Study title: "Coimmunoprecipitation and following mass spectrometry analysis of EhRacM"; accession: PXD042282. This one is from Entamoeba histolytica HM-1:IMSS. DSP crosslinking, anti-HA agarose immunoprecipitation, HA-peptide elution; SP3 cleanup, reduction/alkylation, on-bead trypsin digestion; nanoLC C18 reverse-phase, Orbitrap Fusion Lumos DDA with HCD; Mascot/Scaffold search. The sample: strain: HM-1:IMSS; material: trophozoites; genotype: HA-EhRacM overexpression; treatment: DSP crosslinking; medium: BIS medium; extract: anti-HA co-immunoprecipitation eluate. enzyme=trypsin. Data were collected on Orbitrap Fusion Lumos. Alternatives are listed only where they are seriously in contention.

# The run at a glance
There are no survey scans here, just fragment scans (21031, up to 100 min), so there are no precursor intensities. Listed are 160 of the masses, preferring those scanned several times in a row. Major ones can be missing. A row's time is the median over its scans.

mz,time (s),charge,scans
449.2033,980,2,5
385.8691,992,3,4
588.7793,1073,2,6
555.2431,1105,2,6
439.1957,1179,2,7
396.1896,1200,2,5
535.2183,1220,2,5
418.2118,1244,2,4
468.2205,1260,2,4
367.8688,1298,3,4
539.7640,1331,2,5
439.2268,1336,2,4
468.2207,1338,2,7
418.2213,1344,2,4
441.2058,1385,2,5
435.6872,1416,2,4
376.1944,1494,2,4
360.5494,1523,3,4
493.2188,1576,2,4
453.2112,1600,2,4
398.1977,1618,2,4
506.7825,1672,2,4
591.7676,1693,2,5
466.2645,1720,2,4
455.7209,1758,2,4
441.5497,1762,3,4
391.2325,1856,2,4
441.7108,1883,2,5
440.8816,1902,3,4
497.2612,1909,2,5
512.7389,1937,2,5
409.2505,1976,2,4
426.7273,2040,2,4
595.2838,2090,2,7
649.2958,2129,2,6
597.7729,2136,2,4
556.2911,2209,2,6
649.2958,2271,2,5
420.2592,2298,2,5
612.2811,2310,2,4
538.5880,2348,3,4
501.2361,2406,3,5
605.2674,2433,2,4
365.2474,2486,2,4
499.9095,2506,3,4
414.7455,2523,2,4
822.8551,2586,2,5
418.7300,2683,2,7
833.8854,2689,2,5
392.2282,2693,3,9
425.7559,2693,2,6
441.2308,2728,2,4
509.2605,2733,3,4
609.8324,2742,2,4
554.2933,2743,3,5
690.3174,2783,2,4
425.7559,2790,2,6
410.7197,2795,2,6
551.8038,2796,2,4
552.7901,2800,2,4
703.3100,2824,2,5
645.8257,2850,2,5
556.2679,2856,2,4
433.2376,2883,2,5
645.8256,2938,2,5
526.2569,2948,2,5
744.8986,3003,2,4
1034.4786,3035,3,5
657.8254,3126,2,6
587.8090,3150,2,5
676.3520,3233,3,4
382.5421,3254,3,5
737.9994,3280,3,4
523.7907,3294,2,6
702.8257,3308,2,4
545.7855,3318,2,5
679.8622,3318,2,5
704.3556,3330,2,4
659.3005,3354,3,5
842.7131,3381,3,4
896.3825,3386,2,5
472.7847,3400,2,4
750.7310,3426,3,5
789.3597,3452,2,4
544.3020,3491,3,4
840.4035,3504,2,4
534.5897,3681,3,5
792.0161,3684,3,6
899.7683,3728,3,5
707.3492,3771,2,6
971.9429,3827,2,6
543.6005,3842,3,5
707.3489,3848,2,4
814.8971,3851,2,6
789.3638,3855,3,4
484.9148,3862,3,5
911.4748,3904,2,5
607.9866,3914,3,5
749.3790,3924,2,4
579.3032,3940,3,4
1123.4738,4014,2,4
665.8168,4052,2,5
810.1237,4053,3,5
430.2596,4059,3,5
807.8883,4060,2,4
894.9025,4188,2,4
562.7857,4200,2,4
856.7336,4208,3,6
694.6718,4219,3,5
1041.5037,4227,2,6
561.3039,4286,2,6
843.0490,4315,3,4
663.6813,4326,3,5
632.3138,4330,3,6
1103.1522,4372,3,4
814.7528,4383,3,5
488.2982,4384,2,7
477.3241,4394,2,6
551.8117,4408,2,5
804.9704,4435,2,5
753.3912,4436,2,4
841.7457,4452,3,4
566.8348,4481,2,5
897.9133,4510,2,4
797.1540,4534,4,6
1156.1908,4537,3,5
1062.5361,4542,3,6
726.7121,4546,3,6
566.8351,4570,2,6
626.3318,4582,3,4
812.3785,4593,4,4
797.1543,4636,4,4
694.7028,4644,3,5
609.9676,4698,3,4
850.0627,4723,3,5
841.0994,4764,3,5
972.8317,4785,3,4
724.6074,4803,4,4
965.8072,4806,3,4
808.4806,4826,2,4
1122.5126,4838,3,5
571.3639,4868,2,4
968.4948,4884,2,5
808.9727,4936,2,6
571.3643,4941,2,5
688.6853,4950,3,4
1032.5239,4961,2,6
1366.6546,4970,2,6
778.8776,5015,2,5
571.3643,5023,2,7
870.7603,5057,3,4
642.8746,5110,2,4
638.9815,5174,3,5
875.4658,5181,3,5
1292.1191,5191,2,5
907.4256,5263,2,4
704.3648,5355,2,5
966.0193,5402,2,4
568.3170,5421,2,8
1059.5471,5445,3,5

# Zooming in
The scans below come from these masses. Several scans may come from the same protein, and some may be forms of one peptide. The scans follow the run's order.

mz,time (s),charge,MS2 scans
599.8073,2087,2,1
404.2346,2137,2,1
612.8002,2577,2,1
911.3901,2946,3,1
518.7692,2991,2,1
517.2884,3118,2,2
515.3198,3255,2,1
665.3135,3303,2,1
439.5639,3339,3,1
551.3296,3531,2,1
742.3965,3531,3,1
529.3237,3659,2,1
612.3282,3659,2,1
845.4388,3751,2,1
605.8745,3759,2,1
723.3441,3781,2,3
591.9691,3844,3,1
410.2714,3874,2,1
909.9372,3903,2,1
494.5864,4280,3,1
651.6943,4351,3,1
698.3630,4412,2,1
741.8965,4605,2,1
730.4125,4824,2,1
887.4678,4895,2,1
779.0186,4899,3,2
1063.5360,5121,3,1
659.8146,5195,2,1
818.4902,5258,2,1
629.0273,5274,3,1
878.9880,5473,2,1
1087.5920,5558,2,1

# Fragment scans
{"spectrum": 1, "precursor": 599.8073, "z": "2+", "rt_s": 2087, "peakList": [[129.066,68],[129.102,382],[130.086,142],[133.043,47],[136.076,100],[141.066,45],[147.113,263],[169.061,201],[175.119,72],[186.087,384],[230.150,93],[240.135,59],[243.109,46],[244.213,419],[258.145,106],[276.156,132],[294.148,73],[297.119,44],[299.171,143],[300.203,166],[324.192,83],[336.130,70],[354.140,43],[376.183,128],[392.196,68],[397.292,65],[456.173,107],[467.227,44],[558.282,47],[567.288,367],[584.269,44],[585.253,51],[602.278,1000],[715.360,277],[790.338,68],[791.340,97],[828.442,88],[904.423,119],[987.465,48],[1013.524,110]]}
Matched peaks: 129.102: y1-H2O, 130.086: y1-NH3, 147.113: y1, 169.061: b2-NH3, 186.087: b2, 243.109: b3, 299.171: int. GQI, 354.140: b4-NH3, 376.183: y3, 456.173: int. PEND, 467.227: b5-NH3, 584.269: y5-H2O, 585.253: y5-NH3, 602.278: y5, 715.360: y6, 828.442: y7, 1013.524: y9
ID: GQGQIIPENDK - near certain
From: DnaJ family protein (EHI_151260, C4LSG9)

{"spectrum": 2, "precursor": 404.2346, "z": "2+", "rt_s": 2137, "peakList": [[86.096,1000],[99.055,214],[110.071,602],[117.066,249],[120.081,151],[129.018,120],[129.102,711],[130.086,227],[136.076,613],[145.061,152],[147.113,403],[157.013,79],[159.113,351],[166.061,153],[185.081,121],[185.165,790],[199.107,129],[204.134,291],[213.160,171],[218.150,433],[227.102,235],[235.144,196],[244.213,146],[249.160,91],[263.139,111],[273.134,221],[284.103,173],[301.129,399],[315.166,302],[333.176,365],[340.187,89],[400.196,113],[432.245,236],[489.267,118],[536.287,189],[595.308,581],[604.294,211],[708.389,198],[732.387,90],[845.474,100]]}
Matched peaks: 86.096: imm L/I, 129.102: y1-H2O, 130.086: y1-NH3, 136.076: imm Y, 147.113: y1, 185.165: a2, 204.134: y2, 213.160: b2, 235.144: int. YV-CO, 263.139: int. YV, 315.166: y3-H2O, 333.176: y3, 432.245: y4, 595.308: y5, 708.389: y6
ID: VLYVEGK - near certain
From: DnaJ family protein (EHI_151260, C4LSG9)
Likely co-fragmented peptide: GSVYHPEIKDGVDAK, 4+, precursor 404.46. Ions: 145.061: b2, 218.150: y2, 489.267: y5, 604.294: y6, 732.387: y7, 845.474: y8

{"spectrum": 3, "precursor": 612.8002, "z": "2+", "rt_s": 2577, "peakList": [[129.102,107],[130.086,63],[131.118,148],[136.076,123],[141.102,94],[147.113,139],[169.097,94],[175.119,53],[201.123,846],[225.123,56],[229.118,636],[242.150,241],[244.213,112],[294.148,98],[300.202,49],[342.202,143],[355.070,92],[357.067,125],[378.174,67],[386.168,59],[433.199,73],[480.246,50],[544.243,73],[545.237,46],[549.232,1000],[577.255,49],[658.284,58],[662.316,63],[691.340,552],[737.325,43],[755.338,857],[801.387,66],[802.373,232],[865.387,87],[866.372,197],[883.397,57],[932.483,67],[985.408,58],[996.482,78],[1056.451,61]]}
Matched peaks: 129.102: y1-H2O, 130.086: y1-NH3, 136.076: imm Y, 147.113: y1, 201.123: a2, 229.118: b2, 242.150: int. IQ, 294.148: y2, 342.202: b3, 378.174: y6++, 433.199: y7-H2O++, 480.246: y4-CH4SO, 544.243: y4, 658.284: y5, 691.340: y6-CH4SO, 737.325: y6-H2O, 755.338: y6, 865.387: y7-H2O, 866.372: y7-NH3, 883.397: y7, 932.483: y8-CH4SO, 996.482: y8
ID: DIIQPNSYM[+15.9949]K - near certain
From: DnaJ family protein (EHI_151260, C4LSG9)

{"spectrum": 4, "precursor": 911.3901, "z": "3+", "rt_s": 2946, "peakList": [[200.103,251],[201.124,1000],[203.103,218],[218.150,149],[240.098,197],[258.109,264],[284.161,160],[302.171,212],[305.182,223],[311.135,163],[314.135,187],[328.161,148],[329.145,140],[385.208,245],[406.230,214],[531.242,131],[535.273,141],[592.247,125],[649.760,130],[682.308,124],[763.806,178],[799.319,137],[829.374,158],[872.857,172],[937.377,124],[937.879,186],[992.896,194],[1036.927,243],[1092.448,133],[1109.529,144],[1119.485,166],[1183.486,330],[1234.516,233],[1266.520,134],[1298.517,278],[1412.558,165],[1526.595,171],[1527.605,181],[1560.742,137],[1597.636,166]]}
Matched peaks: 200.103: int. QA, 201.124: b2, 203.103: int. TT, 218.150: y2, 240.098: int. EQ-H2O, 258.109: int. EQ, 284.161: b3-H2O, 302.171: b3, 305.182: y3, 311.135: int. EQA-H2O, 328.161: int. QAQ, 329.145: int. EQA, 385.208: b4-H2O, 406.230: y4, 535.273: y5, 592.247: y10++, 649.760: y11++, 682.308: y6, 763.806: y13++, 799.319: y14++, 829.374: y7, 872.857: y15++, 937.377: y16++, 937.879: y16++ 13C, 992.896: y17-NH3++, 1036.927: y18++, 1092.448: y19-NH3++, 1119.485: y10-CH4SO, 1183.486: y10, 1234.516: y11-CH4SO, 1266.520: y22++, 1298.517: y11, 1412.558: y12, 1526.595: y13, 1527.605: y13 13C, 1597.636: y14
ID: TVTTEQAQEFANNN[+0.9840]GC[+57.0215]HFM[+15.9949]ETSAK - near certain
From: Ras family GTPase (EHI_004860, C4M081)

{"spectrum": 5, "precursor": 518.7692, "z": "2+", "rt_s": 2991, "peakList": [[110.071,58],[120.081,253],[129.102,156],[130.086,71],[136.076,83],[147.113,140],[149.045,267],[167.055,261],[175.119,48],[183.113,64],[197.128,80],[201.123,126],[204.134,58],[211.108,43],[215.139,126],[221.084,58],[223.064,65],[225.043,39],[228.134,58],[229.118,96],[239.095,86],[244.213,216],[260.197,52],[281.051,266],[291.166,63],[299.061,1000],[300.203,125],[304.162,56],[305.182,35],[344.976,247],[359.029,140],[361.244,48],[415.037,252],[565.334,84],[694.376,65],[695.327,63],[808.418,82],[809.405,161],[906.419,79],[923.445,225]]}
Matched peaks: 120.081: imm F, 129.102: y1-H2O, 130.086: y1-NH3, 147.113: y1, 211.108: b2-NH3, 228.134: b2, 260.197: y2, 361.244: y3, 565.334: y5, 694.376: y6, 809.405: y7, 906.419: y8-NH3, 923.445: y8
ID: INDEGFTIK - near certain
From: DnaJ family protein (EHI_151260, C4LSG9)

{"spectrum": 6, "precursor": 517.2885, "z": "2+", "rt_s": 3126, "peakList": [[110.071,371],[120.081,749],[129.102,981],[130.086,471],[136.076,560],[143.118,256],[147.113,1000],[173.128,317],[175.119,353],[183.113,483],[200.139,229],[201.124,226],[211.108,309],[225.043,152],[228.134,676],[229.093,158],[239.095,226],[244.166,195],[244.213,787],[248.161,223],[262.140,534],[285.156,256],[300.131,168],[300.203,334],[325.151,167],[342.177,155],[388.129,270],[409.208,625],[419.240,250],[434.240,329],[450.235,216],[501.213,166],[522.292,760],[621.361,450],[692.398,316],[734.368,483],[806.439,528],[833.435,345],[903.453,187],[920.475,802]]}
Matched peaks: 120.081: imm F, 129.102: y1-H2O, 130.086: y1-NH3, 147.113: y1, 200.139: a2, 211.108: b2-NH3, 228.134: b2, 229.093: int. NN, 262.140: y2, 285.156: int. NAV, 300.131: int. NNA, 325.151: b3-NH3, 342.177: b3, 409.208: y3, 522.292: y4, 621.361: y5, 692.398: y6, 806.439: y7, 903.453: y8-NH3
ID: LNNAVLFDK - near certain
From: 40S ribosomal protein S25 (EHI_074800, C4M9F4)

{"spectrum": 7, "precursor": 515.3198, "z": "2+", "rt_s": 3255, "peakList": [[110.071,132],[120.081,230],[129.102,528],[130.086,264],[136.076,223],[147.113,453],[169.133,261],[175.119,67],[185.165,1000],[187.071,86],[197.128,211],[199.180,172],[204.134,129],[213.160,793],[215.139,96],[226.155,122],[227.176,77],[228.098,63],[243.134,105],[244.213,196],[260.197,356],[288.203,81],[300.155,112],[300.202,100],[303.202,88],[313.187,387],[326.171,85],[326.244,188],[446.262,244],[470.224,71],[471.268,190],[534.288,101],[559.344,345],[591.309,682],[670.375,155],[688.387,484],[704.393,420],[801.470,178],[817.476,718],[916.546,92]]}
Matched peaks: 129.102: y1-H2O, 130.086: y1-NH3, 147.113: y1, 185.165: a2, 199.180: int. LL-CO, 204.134: y2, 213.160: b2, 227.176: int. LL, 303.202: y3, 326.244: b3, 534.288: y6, 591.309: y7, 704.393: y8, 817.476: y9, 916.546: y10
ID: IVLLGSGSVGK - near certain
From: Ras family GTPase (EHI_004860, C4M081)

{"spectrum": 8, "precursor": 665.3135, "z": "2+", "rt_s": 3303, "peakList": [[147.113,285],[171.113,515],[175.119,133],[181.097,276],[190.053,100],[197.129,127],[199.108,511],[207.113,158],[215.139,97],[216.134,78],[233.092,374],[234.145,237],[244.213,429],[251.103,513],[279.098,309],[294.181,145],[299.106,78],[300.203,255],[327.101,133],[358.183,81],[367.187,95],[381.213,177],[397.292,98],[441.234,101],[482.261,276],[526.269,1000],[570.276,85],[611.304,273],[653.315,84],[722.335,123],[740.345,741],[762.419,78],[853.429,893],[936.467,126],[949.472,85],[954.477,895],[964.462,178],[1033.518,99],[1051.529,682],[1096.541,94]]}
Matched peaks: 147.113: y1, 171.113: int. PT-CO, 181.097: int. PT-H2O, 197.129: int. TI-H2O, 199.108: int. PT, 215.139: int. TI, 216.134: y2-H2O, 234.145: y2, 251.103: a2, 279.098: b2, 381.213: y3, 441.234: int. PTIE, 482.261: y4, 526.269: y9++, 570.276: int. PTIEE, 611.304: y5, 722.335: y6-H2O, 740.345: y6, 853.429: y7, 936.467: y8-H2O, 954.477: y8, 1033.518: y9-H2O, 1051.529: y9
ID: YDPTIEETFSK - near certain
From: Ras family GTPase (EHI_004860, C4M081)

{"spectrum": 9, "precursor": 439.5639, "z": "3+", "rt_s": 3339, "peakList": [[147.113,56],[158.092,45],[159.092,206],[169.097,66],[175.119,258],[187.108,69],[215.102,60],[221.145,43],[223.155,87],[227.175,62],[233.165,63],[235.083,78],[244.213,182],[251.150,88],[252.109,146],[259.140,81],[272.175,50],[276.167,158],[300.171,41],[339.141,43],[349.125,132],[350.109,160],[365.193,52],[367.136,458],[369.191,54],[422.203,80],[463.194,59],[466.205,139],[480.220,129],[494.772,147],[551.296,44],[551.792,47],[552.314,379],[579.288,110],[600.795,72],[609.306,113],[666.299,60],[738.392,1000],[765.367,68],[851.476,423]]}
Matched peaks: 158.092: y1-NH3, 159.092: imm W, 175.119: y1, 187.108: a2, 215.102: b2, 223.155: int. HI-CO, 251.150: int. HI, 252.109: int. NH, 259.140: y2-NH3, 272.175: int. IW-CO, 276.167: y2, 300.171: int. IW, 365.193: int. NHI, 367.136: int. DNH, 422.203: y3-NH3, 466.205: b4, 480.220: int. DNHI, 494.772: y7++, 551.296: a5, 551.792: y8++, 552.314: y4, 579.288: b5, 600.795: y9-NH3++, 609.306: y9++, 738.392: y5, 765.367: b6, 851.476: y6
ID: VDNHIWIYTR - near certain
From: 40S ribosomal protein S25 (EHI_074800, C4M9F4)

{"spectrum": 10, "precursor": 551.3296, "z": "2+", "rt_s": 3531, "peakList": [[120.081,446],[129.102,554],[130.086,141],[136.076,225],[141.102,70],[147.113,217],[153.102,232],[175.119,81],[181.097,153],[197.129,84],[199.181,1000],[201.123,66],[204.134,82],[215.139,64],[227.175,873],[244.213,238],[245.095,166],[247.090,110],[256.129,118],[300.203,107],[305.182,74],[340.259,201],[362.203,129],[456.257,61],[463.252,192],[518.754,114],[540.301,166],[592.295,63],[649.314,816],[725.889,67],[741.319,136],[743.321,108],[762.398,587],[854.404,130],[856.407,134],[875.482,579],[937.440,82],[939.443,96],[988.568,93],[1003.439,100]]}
Matched peaks: 129.102: y1-H2O, 130.086: y1-NH3, 147.113: y1, 199.181: a2, 204.134: y2, 227.175: b2, 305.182: y3, 340.259: b3, 362.203: y4, 463.252: y5, 592.295: y6, 649.314: y7, 762.398: y8, 875.482: y9, 988.568: y10
ID: LLLIGETGTGK - near certain
From: AIG1 family protein (EHI_129470, C4MAB0)

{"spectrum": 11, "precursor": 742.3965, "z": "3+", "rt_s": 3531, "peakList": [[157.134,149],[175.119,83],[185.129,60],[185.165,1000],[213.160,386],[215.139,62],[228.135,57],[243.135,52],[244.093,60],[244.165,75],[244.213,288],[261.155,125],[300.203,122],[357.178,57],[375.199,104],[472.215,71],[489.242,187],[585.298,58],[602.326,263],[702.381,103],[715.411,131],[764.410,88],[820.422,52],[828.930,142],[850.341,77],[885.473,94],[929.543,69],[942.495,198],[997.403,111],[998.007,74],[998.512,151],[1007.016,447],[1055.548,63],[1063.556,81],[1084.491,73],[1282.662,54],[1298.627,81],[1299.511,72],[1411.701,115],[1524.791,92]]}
Matched peaks: 185.165: a2, 213.160: b2, 215.139: int. TL, 228.135: int. NL, 243.135: int. IE, 244.093: int. EN, 261.155: y2, 357.178: int. IEN, 375.199: y3, 472.215: y4-NH3, 489.242: y4, 585.298: y5-NH3, 602.326: y5, 715.411: y6, 764.410: y13++, 820.422: y14-NH3++, 828.930: y14++, 885.473: y15++, 929.543: y8, 942.495: y16++, 998.007: y17-H2O++, 998.512: y17-NH3++, 1007.016: y17++, 1063.556: y18++
ID: VIENLEERPTDTLILNNNK - near certain
From: Leucine-rich repeat containing protein (EHI_073680, C4LXM8)

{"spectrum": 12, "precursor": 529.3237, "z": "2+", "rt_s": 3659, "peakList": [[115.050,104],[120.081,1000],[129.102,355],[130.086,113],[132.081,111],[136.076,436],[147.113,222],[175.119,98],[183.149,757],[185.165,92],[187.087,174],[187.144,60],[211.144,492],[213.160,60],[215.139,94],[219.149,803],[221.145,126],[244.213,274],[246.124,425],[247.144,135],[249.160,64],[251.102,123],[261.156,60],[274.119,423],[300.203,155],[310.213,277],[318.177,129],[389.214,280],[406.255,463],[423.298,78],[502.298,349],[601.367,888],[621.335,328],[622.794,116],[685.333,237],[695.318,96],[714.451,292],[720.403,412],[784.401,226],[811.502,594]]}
Matched peaks: 120.081: imm F, 129.102: y1-H2O, 130.086: y1-NH3, 147.113: y1, 183.149: int. PI-CO, 185.165: int. IV-CO, 211.144: int. PI, 213.160: int. IV, 219.149: a2, 247.144: b2, 261.156: y2, 310.213: int. VPI, 318.177: y3, 389.214: y4, 406.255: y8++, 423.298: int. PIVI, 502.298: y5, 601.367: y6, 714.451: y7, 811.502: y8
ID: FVPIVIAGNK - near certain
From: Ras family GTPase (EHI_004860, C4M081)

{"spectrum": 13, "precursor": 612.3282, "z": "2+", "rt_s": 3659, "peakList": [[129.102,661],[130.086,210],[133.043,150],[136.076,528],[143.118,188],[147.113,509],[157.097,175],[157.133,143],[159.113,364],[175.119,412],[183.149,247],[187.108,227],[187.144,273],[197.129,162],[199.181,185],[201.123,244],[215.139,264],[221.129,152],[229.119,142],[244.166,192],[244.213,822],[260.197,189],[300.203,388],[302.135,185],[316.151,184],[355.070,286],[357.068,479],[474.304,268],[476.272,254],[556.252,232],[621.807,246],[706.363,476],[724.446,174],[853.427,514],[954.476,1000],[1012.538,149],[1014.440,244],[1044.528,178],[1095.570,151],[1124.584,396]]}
Matched peaks: 129.102: a2, 130.086: y1-NH3, 147.113: y1, 157.097: b2, 260.197: y2, 476.272: y4, 706.363: y6, 853.427: y7, 954.476: y8, 1124.584: y10
ID: VGITFTESELK - near certain
From: Protein kinase domain containing protein (EHI_074780, C4M9F2)

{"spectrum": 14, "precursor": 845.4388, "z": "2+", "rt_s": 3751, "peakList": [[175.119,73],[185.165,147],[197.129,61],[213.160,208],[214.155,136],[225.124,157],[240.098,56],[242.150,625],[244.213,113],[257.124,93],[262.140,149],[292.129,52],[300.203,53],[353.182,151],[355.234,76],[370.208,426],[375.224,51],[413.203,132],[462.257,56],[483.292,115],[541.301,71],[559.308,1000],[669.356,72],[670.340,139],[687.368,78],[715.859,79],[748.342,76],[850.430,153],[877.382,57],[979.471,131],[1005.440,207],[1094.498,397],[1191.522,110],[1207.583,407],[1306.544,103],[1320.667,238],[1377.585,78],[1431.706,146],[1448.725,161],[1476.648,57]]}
Matched peaks: 214.155: a2, 225.124: b2-NH3, 242.150: b2, 257.124: int. QQ, 262.140: y2, 292.129: int. YQ, 353.182: b3-NH3, 355.234: int. QLL, 370.208: b3, 375.224: y3, 413.203: int. PSID, 462.257: y4, 483.292: b4, 541.301: y5-H2O, 559.308: y5, 669.356: y6-H2O, 670.340: y6-NH3, 687.368: y6, 715.859: y12-H2O++, 850.430: y7, 979.471: y8, 1094.498: y9, 1207.583: y10, 1320.667: y11, 1431.706: y12-NH3, 1448.725: y12
ID: LQQLLDEYQPSIDK - near certain
From: ER membrane protein complex subunit 2 (EHI_153660, C4LSE8)
Likely co-fragmented peptide: VIVADWGAEAC[+57.0215]GDAVR, 2+, precursor 844.91. Ions: 175.119: y1, 213.160: b2, 748.342: y7, 877.382: y8, 1005.440: y10, 1191.522: y11, 1306.544: y12, 1377.585: y13, 1476.648: y14

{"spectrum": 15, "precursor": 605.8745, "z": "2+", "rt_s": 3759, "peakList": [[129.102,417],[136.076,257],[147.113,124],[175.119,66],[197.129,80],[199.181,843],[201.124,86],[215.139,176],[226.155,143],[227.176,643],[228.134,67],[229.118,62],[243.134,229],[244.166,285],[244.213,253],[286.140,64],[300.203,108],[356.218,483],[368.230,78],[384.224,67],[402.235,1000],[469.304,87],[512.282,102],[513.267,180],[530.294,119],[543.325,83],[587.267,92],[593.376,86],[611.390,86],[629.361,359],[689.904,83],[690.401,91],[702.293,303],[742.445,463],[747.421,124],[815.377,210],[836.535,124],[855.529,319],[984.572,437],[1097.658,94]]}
Matched peaks: 129.102: y1-H2O, 147.113: y1, 199.181: a2, 215.139: int. LE-CO, 227.176: b2, 228.134: int. VQ, 243.134: int. LE, 356.218: b3, 384.224: y4-H2O, 402.235: y4, 469.304: b4, 512.282: y5-H2O, 513.267: y5-NH3, 530.294: y5, 629.361: y6, 742.445: y7, 855.529: y8, 984.572: y9, 1097.658: y10
ID: ILEIIVQPGTK - near certain
From: DnaJ family protein (EHI_151260, C4LSG9)
Likely co-fragmented peptide: KDDLDDLLDGLEDKPKPAAKPK, 4+, precursor 606.08. Ions: 244.166: y2, 587.267: b5, 611.390: y6, 702.293: b6, 815.377: b7, 836.535: y8

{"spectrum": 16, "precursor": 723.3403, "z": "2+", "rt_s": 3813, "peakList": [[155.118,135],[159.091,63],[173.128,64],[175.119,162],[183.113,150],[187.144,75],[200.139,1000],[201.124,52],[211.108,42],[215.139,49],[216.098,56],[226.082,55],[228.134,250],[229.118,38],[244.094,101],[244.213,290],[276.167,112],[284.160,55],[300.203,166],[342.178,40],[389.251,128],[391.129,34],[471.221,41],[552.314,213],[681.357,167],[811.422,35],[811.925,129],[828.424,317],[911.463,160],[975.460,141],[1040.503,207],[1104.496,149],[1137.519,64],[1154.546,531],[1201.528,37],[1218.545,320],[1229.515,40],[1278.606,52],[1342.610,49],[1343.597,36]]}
Matched peaks: 175.119: y1, 187.144: int. LT-CO, 200.139: a2, 211.108: b2-NH3, 215.139: int. LT, 216.098: int. NE-CO, 226.082: int. NE-H2O, 228.134: b2, 244.094: int. NE, 276.167: y2, 342.178: b3, 389.251: y3, 391.129: int. NEM[+15.9949], 471.221: b4, 552.314: y4, 681.357: y5, 828.424: y6, 911.463: y7-CH4SO, 975.460: y7, 1040.503: y8-CH4SO, 1104.496: y8, 1154.546: y9-CH4SO, 1201.528: y9-NH3, 1218.545: y9
ID: NINEM[+15.9949]FEYLTR - near certain
From: Ras family GTPase (EHI_004860, C4M081)

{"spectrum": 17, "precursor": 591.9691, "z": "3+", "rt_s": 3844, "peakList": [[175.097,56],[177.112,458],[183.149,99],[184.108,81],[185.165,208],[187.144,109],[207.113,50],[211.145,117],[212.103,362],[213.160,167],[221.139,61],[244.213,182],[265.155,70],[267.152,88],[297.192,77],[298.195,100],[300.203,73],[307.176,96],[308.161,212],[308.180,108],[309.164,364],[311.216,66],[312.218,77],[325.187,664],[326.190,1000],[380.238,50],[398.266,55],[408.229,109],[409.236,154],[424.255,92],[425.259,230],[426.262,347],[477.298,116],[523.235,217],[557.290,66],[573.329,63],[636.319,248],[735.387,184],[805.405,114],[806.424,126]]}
Matched peaks: 523.235: y5, 636.319: y6, 735.387: y7, 805.405: b7, 806.424: y8
ID: FKEISEAYAVLSDSSK - very likely
From: DnaJ family protein (EHI_151260, C4LSG9)

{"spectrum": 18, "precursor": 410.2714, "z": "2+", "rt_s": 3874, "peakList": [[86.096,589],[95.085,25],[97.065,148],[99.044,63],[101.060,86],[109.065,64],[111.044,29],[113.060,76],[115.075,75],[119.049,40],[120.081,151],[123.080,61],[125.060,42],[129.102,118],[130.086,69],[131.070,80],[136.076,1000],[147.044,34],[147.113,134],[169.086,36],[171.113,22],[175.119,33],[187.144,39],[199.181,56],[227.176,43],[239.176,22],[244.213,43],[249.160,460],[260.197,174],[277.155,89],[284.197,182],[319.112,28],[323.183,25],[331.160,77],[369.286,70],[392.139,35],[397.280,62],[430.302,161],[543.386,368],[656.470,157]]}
Matched peaks: 86.096: imm L/I, 129.102: y1-H2O, 130.086: y1-NH3, 136.076: imm Y, 147.113: y1, 171.113: int. IG, 199.181: int. LI-CO, 227.176: int. LI, 249.160: a2, 260.197: y2, 277.155: b2, 284.197: int. LIG, 397.280: int. LIGI, 430.302: y4, 543.386: y5, 656.470: y6
ID: YLIGIIK - near certain
From: Leucine-rich repeat containing protein (EHI_073680, C4LXM8)

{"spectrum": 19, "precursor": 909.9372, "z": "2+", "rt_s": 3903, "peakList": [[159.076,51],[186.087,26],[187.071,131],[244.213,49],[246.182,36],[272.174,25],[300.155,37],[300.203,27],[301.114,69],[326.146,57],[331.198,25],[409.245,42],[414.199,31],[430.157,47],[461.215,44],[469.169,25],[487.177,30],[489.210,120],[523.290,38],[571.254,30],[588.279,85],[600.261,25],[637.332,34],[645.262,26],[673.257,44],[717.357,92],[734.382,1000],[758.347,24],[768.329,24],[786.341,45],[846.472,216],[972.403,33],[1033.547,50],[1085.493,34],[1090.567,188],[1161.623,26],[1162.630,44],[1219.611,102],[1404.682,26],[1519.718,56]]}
Matched peaks: -
ID: unassigned

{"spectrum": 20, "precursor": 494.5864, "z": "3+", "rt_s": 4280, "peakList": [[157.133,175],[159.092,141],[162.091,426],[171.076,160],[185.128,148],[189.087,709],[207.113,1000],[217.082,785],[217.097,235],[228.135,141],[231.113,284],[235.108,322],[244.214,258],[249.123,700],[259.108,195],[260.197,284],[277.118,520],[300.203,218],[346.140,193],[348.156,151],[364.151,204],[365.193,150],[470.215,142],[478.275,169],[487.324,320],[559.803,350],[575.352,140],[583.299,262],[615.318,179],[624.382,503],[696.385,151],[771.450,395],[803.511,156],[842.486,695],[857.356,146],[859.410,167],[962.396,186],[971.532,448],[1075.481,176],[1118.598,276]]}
Matched peaks: 189.087: int. SE-CO, 207.113: a2, 217.082: int. SE, 217.097: b2-H2O, 228.135: int. NL, 235.108: b2, 249.123: int. EF-CO, 259.108: int. EF-H2O, 260.197: y2, 277.118: int. EF, 346.140: b3-H2O, 348.156: int. FEA, 364.151: b3, 365.193: int. HNL, 470.215: int. AFHN, 478.275: int. HNLI, 487.324: y4, 559.803: y9++, 615.318: y10-H2O++, 624.382: y5, 771.450: y6, 842.486: y7, 971.532: y8, 1118.598: y9
ID: FSEFEAFHNLIK - near certain
From: PX domain-containing protein (EHI_186740, C4LVP1)

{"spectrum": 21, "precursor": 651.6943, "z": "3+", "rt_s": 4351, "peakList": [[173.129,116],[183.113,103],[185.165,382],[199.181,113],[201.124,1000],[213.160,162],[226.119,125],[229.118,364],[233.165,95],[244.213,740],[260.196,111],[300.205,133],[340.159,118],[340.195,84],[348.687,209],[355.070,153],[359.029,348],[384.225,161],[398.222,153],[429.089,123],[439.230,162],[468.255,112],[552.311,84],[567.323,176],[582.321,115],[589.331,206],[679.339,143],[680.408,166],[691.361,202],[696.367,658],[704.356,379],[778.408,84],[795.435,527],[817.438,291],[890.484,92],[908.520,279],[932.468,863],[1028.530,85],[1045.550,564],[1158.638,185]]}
Matched peaks: 185.165: int. VL-CO, 201.124: a2, 213.160: int. VL, 226.119: int. PQ, 229.118: b2, 260.196: y2, 340.159: int. PQN, 348.687: b6++, 398.222: b7++, 439.230: int. PQNV, 468.255: int. KPQN, 552.311: int. PQNVL, 582.321: b5, 589.331: y5, 679.339: b6-NH3, 696.367: b6, 704.356: y6, 778.408: b7-NH3, 795.435: b7, 817.438: y7, 908.520: b8, 932.468: y8, 1028.530: y9-NH3, 1045.550: y9, 1158.638: y10
ID: DIKPQNVLIDLDNNTLK - near certain
From: Protein kinase domain containing protein (EHI_074780, C4M9F2)

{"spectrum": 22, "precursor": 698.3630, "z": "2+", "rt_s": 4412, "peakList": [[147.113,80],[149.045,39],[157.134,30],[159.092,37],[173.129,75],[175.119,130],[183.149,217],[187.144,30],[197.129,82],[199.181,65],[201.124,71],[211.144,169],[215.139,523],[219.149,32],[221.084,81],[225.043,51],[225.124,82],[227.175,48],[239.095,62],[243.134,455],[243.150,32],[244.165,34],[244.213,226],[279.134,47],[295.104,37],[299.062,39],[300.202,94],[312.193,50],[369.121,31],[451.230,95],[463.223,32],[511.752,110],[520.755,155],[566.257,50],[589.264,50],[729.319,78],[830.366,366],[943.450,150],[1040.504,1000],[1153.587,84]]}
Matched peaks: 175.119: y1, 183.149: int. IP-CO, 199.181: int. II-CO, 211.144: int. IP, 215.139: a2, 225.124: b2-H2O, 227.175: int. II, 243.134: b2, 312.193: int. PLT, 451.230: y3, 463.223: y7-H2O++, 511.752: y8-H2O++, 520.755: y8++, 566.257: y4, 729.319: y5, 830.366: y6, 943.450: y7, 1040.504: y8, 1153.587: y9
ID: EIIPLTYDFER - near certain
From: Leucine-rich repeat containing protein (EHI_073680, C4LXM8)

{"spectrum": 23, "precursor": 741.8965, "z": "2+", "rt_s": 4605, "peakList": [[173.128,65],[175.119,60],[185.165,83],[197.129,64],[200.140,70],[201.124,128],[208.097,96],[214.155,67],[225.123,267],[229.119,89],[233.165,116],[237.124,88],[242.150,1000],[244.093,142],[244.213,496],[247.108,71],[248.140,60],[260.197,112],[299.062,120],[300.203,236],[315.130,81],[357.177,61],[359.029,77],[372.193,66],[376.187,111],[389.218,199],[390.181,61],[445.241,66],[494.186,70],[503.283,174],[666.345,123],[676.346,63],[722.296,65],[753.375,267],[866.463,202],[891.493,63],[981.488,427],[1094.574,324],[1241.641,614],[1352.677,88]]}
Matched peaks: 173.128: int. LS-CO, 201.124: int. LS, 214.155: a2, 225.123: b2-NH3, 229.119: int. LD, 242.150: b2, 244.093: int. NE, 260.197: y2, 357.177: int. NEI, 372.193: b3-NH3, 376.187: int. FLD, 389.218: b3, 494.186: int. SYNE, 503.283: y4, 666.345: y5, 676.346: y11-H2O++, 753.375: y6, 866.463: y7, 981.488: y8, 1094.574: y9, 1241.641: y10, 1352.677: y11-NH3
ID: LQFLDLSYNEIK - near certain
From: Leucine-rich repeat containing protein (EHI_073680, C4LXM8)

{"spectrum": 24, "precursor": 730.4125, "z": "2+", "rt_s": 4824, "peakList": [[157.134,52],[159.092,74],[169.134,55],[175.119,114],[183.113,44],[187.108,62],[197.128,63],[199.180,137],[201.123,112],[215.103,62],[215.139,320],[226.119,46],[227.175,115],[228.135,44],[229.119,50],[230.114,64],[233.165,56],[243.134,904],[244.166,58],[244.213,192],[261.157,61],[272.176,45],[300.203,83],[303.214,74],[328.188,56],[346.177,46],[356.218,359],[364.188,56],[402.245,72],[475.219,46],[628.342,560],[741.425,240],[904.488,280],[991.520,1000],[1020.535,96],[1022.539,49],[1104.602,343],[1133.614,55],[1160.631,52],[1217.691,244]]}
Matched peaks: 175.119: y1, 183.113: int. IS-H2O, 199.180: int. LI-CO, 201.123: int. IS, 215.139: a2, 227.175: int. LI, 228.135: int. LN, 243.134: b2, 346.177: int. ISY-H2O, 356.218: b3, 364.188: int. ISY, 402.245: y3, 628.342: y5, 741.425: y6, 904.488: y7, 991.520: y8, 1104.602: y9, 1217.691: y10
ID: IELISYLPELNR - near certain
From: Leucine-rich repeat containing protein (EHI_073680, C4LXM8)

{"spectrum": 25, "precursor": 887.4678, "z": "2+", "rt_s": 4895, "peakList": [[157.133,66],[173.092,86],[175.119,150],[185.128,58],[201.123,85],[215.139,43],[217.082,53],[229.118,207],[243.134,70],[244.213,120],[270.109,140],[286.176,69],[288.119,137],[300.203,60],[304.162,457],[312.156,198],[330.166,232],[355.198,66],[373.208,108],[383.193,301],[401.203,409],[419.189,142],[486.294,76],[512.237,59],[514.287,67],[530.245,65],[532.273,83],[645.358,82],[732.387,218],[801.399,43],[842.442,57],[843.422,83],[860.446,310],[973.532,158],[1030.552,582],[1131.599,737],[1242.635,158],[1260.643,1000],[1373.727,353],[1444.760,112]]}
Matched peaks: 157.133: int. AI-CO, 173.092: int. TA, 175.119: y1, 185.128: int. AI, 201.123: a2, 215.139: int. IE-CO, 217.082: int. DT, 229.118: b2, 243.134: int. IE, 270.109: int. DTA-H2O, 286.176: int. TAI, 288.119: int. DTA, 304.162: y2, 312.156: b3-H2O, 330.166: b3, 373.208: a4, 383.193: b4-H2O, 401.203: b4, 419.189: y3, 486.294: a5, 514.287: b5, 532.273: y4, 645.358: y5, 732.387: y6, 801.399: b8, 842.442: y7-H2O, 843.422: y7-NH3, 860.446: y7, 973.532: y8, 1030.552: y9, 1131.599: y10, 1260.643: y11, 1373.727: y12, 1444.760: y13
ID: IDTAIETGIQSLIDER - near certain
From: Leucine-rich repeat containing protein (EHI_073680, C4LXM8)

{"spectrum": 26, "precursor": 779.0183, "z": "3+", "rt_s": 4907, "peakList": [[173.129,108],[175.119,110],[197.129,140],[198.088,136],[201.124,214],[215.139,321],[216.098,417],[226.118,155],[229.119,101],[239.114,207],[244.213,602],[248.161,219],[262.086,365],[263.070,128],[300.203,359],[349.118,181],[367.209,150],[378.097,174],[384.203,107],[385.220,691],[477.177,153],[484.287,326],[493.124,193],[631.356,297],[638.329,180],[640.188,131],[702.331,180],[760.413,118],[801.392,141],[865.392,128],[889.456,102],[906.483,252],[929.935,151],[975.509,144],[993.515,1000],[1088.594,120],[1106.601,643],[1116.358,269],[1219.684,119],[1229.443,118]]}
Matched peaks: 173.129: int. LS-CO, 198.088: b3-CH4SO, 201.124: int. LS, 216.098: int. SQ, 229.119: int. DI, 239.114: int. HT, 248.161: y2, 262.086: b3, 263.070: int. DM[+15.9949], 349.118: b4, 367.209: y3-H2O, 378.097: int. DM[+15.9949]D, 384.203: int. FVH, 385.220: y3, 477.177: b5, 484.287: y4, 493.124: int. DM[+15.9949]DD, 631.356: y5, 760.413: y6-H2O, 889.456: y7-NH3, 906.483: y7, 929.935: y15++, 975.509: y8-H2O, 993.515: y8, 1088.594: y9-H2O, 1106.601: y9, 1116.358: b10, 1219.684: y10, 1229.443: b11
ID: GGM[+15.9949]SQFDM[+15.9949]DDILSQFFVHTK - near certain
From: DnaJ family protein (EHI_151260, C4LSG9)

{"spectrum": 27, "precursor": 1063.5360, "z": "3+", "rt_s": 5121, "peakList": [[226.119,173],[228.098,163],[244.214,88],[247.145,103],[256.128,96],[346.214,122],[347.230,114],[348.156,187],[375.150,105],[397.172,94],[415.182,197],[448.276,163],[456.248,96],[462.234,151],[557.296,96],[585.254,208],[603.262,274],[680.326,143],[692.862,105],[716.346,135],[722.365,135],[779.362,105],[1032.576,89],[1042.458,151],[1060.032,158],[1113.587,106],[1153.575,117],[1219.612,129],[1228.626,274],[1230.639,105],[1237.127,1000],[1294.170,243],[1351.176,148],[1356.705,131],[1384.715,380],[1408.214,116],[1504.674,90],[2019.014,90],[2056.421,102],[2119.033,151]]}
Matched peaks: 228.098: b3-H2O, 256.128: int. PAS, 347.230: y3, 375.150: b4, 415.182: int. GELD, 448.276: y4, 456.248: int. PASVT, 557.296: y9++, 585.254: b6-H2O, 603.262: b6, 716.346: b7, 1060.032: y19++, 1113.587: y9, 1153.575: b12-H2O, 1228.626: y10, 1237.127: y23++, 1351.176: y25++, 1356.705: y11, 2119.033: y19
ID: STGELDIPASVTTSTGDSIKDYFNQITSIK - very likely
From: PX domain-containing protein (EHI_186740, C4LVP1)

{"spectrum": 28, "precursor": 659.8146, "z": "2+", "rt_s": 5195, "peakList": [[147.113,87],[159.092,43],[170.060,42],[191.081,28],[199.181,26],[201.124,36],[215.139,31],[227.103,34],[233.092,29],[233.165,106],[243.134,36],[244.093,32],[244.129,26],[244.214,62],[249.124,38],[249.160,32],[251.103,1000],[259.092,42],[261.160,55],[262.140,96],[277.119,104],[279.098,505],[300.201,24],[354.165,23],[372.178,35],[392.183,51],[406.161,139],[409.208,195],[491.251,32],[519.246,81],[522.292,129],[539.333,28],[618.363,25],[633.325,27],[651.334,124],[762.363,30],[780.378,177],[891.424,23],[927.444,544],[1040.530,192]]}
Matched peaks: 147.113: y1, 215.139: int. EL-CO, 233.165: int. IF-CO, 243.134: int. EL, 244.129: y2-H2O, 249.124: int. FE-CO, 251.103: a2, 259.092: int. EE, 261.160: int. IF, 262.140: y2, 277.119: int. FE, 279.098: b2, 354.165: int. EEL-H2O, 372.178: int. EEL, 392.183: b3, 406.161: int. FEE, 409.208: y3, 519.246: int. IFEE, 522.292: y4, 633.325: y5-H2O, 651.334: y5, 762.363: y6-H2O, 780.378: y6, 927.444: y7, 1040.530: y8
ID: DYIFEELFDK - near certain
From: Uncharacterized protein (EHI_159770, C4LX55)

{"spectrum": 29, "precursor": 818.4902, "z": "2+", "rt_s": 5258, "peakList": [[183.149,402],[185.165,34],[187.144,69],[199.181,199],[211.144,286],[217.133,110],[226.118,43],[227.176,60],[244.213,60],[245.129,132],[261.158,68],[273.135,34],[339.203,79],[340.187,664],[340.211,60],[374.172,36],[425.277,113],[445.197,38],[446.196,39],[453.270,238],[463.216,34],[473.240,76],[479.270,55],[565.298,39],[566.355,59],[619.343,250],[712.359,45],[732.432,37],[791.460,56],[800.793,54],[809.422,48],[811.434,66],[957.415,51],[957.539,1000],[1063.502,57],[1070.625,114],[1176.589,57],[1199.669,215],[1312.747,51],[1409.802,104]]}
Matched peaks: 183.149: int. IP-CO, 199.181: a2, 211.144: int. IP, 226.118: int. PQ, 227.176: b2, 339.203: int. IPQ, 340.187: int. PIE, 374.172: int. PEF, 453.270: int. IPIE, 473.240: int. PEFV, 479.270: y8++, 565.298: int. PQLPE, 566.355: b5, 619.343: y5, 732.432: y6, 957.539: y8, 1070.625: y9, 1199.669: y10, 1312.747: y11, 1409.802: y12
ID: LIPIEIPQLPEFVK - near certain
From: Uncharacterized protein (EHI_159770, C4LX55)

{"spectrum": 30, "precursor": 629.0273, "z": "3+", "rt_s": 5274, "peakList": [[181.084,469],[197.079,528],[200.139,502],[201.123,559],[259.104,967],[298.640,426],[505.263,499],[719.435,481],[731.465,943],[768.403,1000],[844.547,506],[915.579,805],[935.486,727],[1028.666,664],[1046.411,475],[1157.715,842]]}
Matched peaks: 259.104: b3, 731.465: y6, 844.547: y7, 915.579: y8, 1028.666: y9, 1157.715: y10
ID: SGNIENIEIAITEILKK - very likely
From: ER membrane protein complex subunit 2 (EHI_153660, C4LSE8)

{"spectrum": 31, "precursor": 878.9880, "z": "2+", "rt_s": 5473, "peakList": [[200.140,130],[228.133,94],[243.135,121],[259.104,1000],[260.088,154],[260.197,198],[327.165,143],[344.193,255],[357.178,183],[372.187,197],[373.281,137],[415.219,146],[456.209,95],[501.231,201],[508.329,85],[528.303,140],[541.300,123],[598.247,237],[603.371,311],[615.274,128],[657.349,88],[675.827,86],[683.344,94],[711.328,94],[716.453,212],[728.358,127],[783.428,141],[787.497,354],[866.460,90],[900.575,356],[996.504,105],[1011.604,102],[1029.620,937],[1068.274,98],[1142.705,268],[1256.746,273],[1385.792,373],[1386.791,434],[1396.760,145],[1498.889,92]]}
Against scan 30, the neutral mass is about 128.10 Da lighter. Recurring here: that scan's b3. Shifted by that mass: scan 30's y6 to 603.371 (y5 here), y7 to 716.453 (y6 here), y8 to 787.497 (y7 here), y9 to 900.575 (y8 here), y10 to 1029.620 (y9 here).
Matched peaks: 200.140: int. NI-CO, 228.133: int. NI, 243.135: int. IE, 259.104: b3, 260.197: y2, 344.193: a4, 357.178: int. NIE, 372.187: b4, 373.281: y3, 415.219: int. AITE, 501.231: b5, 598.247: b6-NH3, 603.371: y5, 615.274: b6, 711.328: b7-NH3, 716.453: y6, 728.358: b7, 787.497: y7, 900.575: y8, 1011.604: y9-H2O, 1029.620: y9, 1142.705: y10, 1256.746: y11, 1385.792: y12, 1386.791: y12 13C
ID: SGNIENIEIAITEILK - near certain
From: ER membrane protein complex subunit 2 (EHI_153660, C4LSE8)

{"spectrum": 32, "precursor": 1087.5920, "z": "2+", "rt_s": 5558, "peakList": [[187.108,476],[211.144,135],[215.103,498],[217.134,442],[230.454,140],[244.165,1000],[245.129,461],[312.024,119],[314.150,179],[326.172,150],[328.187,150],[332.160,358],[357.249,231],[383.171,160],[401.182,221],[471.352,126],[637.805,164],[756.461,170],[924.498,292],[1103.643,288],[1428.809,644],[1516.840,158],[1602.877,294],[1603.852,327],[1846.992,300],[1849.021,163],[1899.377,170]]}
Matched peaks: 187.108: a2, 211.144: int. IP, 215.103: b2, 217.134: int. PF-CO, 244.165: y2, 245.129: int. PF, 314.150: int. PFS-H2O, 326.172: int. PID, 328.187: b3, 332.160: int. PFS, 357.249: y3, 756.461: y7, 1103.643: y10, 1428.809: y13, 1602.877: y15, 1846.992: y17
ID: DVIPFSSPIDSLFSNVVLPK - very likely
From: Uncharacterized protein (EHI_159770, C4LX55)

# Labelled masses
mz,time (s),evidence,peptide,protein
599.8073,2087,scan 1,GQGQIIPENDK,DnaJ family protein (C4LSG9)
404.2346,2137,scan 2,VLYVEGK,DnaJ family protein (C4LSG9)
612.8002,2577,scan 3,DIIQPNSYM[+15.9949]K,DnaJ family protein (C4LSG9)
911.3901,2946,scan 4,TVTTEQAQEFANNN[+0.9840]GC[+57.0215]HFM[+15.9949]ETSAK,Ras family GTPase (C4M081)
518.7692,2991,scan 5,INDEGFTIK,DnaJ family protein (C4LSG9)
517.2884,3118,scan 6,LNNAVLFDK,40S ribosomal protein S25 (C4M9F4)
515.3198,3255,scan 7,IVLLGSGSVGK,Ras family GTPase (C4M081)
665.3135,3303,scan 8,YDPTIEETFSK,Ras family GTPase (C4M081)
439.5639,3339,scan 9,VDNHIWIYTR,40S ribosomal protein S25 (C4M9F4)
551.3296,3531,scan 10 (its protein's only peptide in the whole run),LLLIGETGTGK,AIG1 family protein (C4MAB0) (rests on one peptide)
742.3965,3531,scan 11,VIENLEERPTDTLILNNNK,Leucine-rich repeat containing protein (C4LXM8)
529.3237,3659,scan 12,FVPIVIAGNK,Ras family GTPase (C4M081)
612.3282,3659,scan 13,VGITFTESELK,Protein kinase domain containing protein (C4M9F2)
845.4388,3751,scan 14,LQQLLDEYQPSIDK,ER membrane protein complex subunit 2 (C4LSE8)
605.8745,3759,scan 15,ILEIIVQPGTK,DnaJ family protein (C4LSG9)
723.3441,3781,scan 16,NINEM[+15.9949]FEYLTR,Ras family GTPase (C4M081)
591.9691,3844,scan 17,FKEISEAYAVLSDSSK,DnaJ family protein (C4LSG9)
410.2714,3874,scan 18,YLIGIIK,Leucine-rich repeat containing protein (C4LXM8)
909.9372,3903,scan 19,unlabelled,-
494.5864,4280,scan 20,FSEFEAFHNLIK,PX domain-containing protein (C4LVP1)
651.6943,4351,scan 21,DIKPQNVLIDLDNNTLK,Protein kinase domain containing protein (C4M9F2)
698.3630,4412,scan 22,EIIPLTYDFER,Leucine-rich repeat containing protein (C4LXM8)
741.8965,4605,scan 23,LQFLDLSYNEIK,Leucine-rich repeat containing protein (C4LXM8)
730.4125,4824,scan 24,IELISYLPELNR,Leucine-rich repeat containing protein (C4LXM8)
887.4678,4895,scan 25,IDTAIETGIQSLIDER,Leucine-rich repeat containing protein (C4LXM8)
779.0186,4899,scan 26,GGM[+15.9949]SQFDM[+15.9949]DDILSQFFVHTK,DnaJ family protein (C4LSG9)
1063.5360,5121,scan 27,STGELDIPASVTTSTGDSIKDYFNQITSIK,PX domain-containing protein (C4LVP1)
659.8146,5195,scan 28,DYIFEELFDK,Uncharacterized protein (C4LX55)
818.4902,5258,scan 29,LIPIEIPQLPEFVK,Uncharacterized protein (C4LX55)
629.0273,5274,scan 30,SGNIENIEIAITEILKK,ER membrane protein complex subunit 2 (C4LSE8)
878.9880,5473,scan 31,SGNIENIEIAITEILK,ER membrane protein complex subunit 2 (C4LSE8)
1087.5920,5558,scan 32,DVIPFSSPIDSLFSNVVLPK,Uncharacterized protein (C4LX55)

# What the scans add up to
- Scans 1, 2, 3, 5, 15, 17 and 26: 7 peptides of DnaJ family protein (EHI_151260, C4LSG9). These scans cover residues 48-63, 78-97, 183-193, 208-218 and 285-310 of its 400 residues.
- Scans 4, 7, 8, 12 and 16: 5 peptides of Ras family GTPase (EHI_004860, C4M081). These scans cover residues 9-19, 35-45, 114-123, 130-153 and 157-167 of its 183 residues.
- Scans 6 and 9: 2 peptides of 40S ribosomal protein S25 (EHI_074800, C4M9F4). These scans cover residues 44-52 and 102-111 of its 137 residues.
- Scans 11, 18, 22, 23, 24 and 25: 6 peptides of Leucine-rich repeat containing protein (EHI_073680, C4LXM8). These scans cover residues 173-203, 281-292, 355-361, 412-422 and 436-451 of its 798 residues.
- Scans 13 and 21: 2 peptides of Protein kinase domain containing protein (EHI_074780, C4M9F2). These scans cover residues 150-166 and 315-325 of its 335 residues.
- Scans 14, 30 and 31: 3 peptides of ER membrane protein complex subunit 2 (EHI_153660, C4LSE8). These scans cover residues 10-26 and 160-173 of its 179 residues.
- Scans 20 and 27: 2 peptides of PX domain-containing protein (EHI_186740, C4LVP1). These scans cover residues 56-67 and 258-287 of its 399 residues.
- Scans 28, 29 and 32: 3 peptides of Uncharacterized protein (EHI_159770, C4LX55). These scans cover residues 216-235, 291-304 and 549-558 of its 878 residues.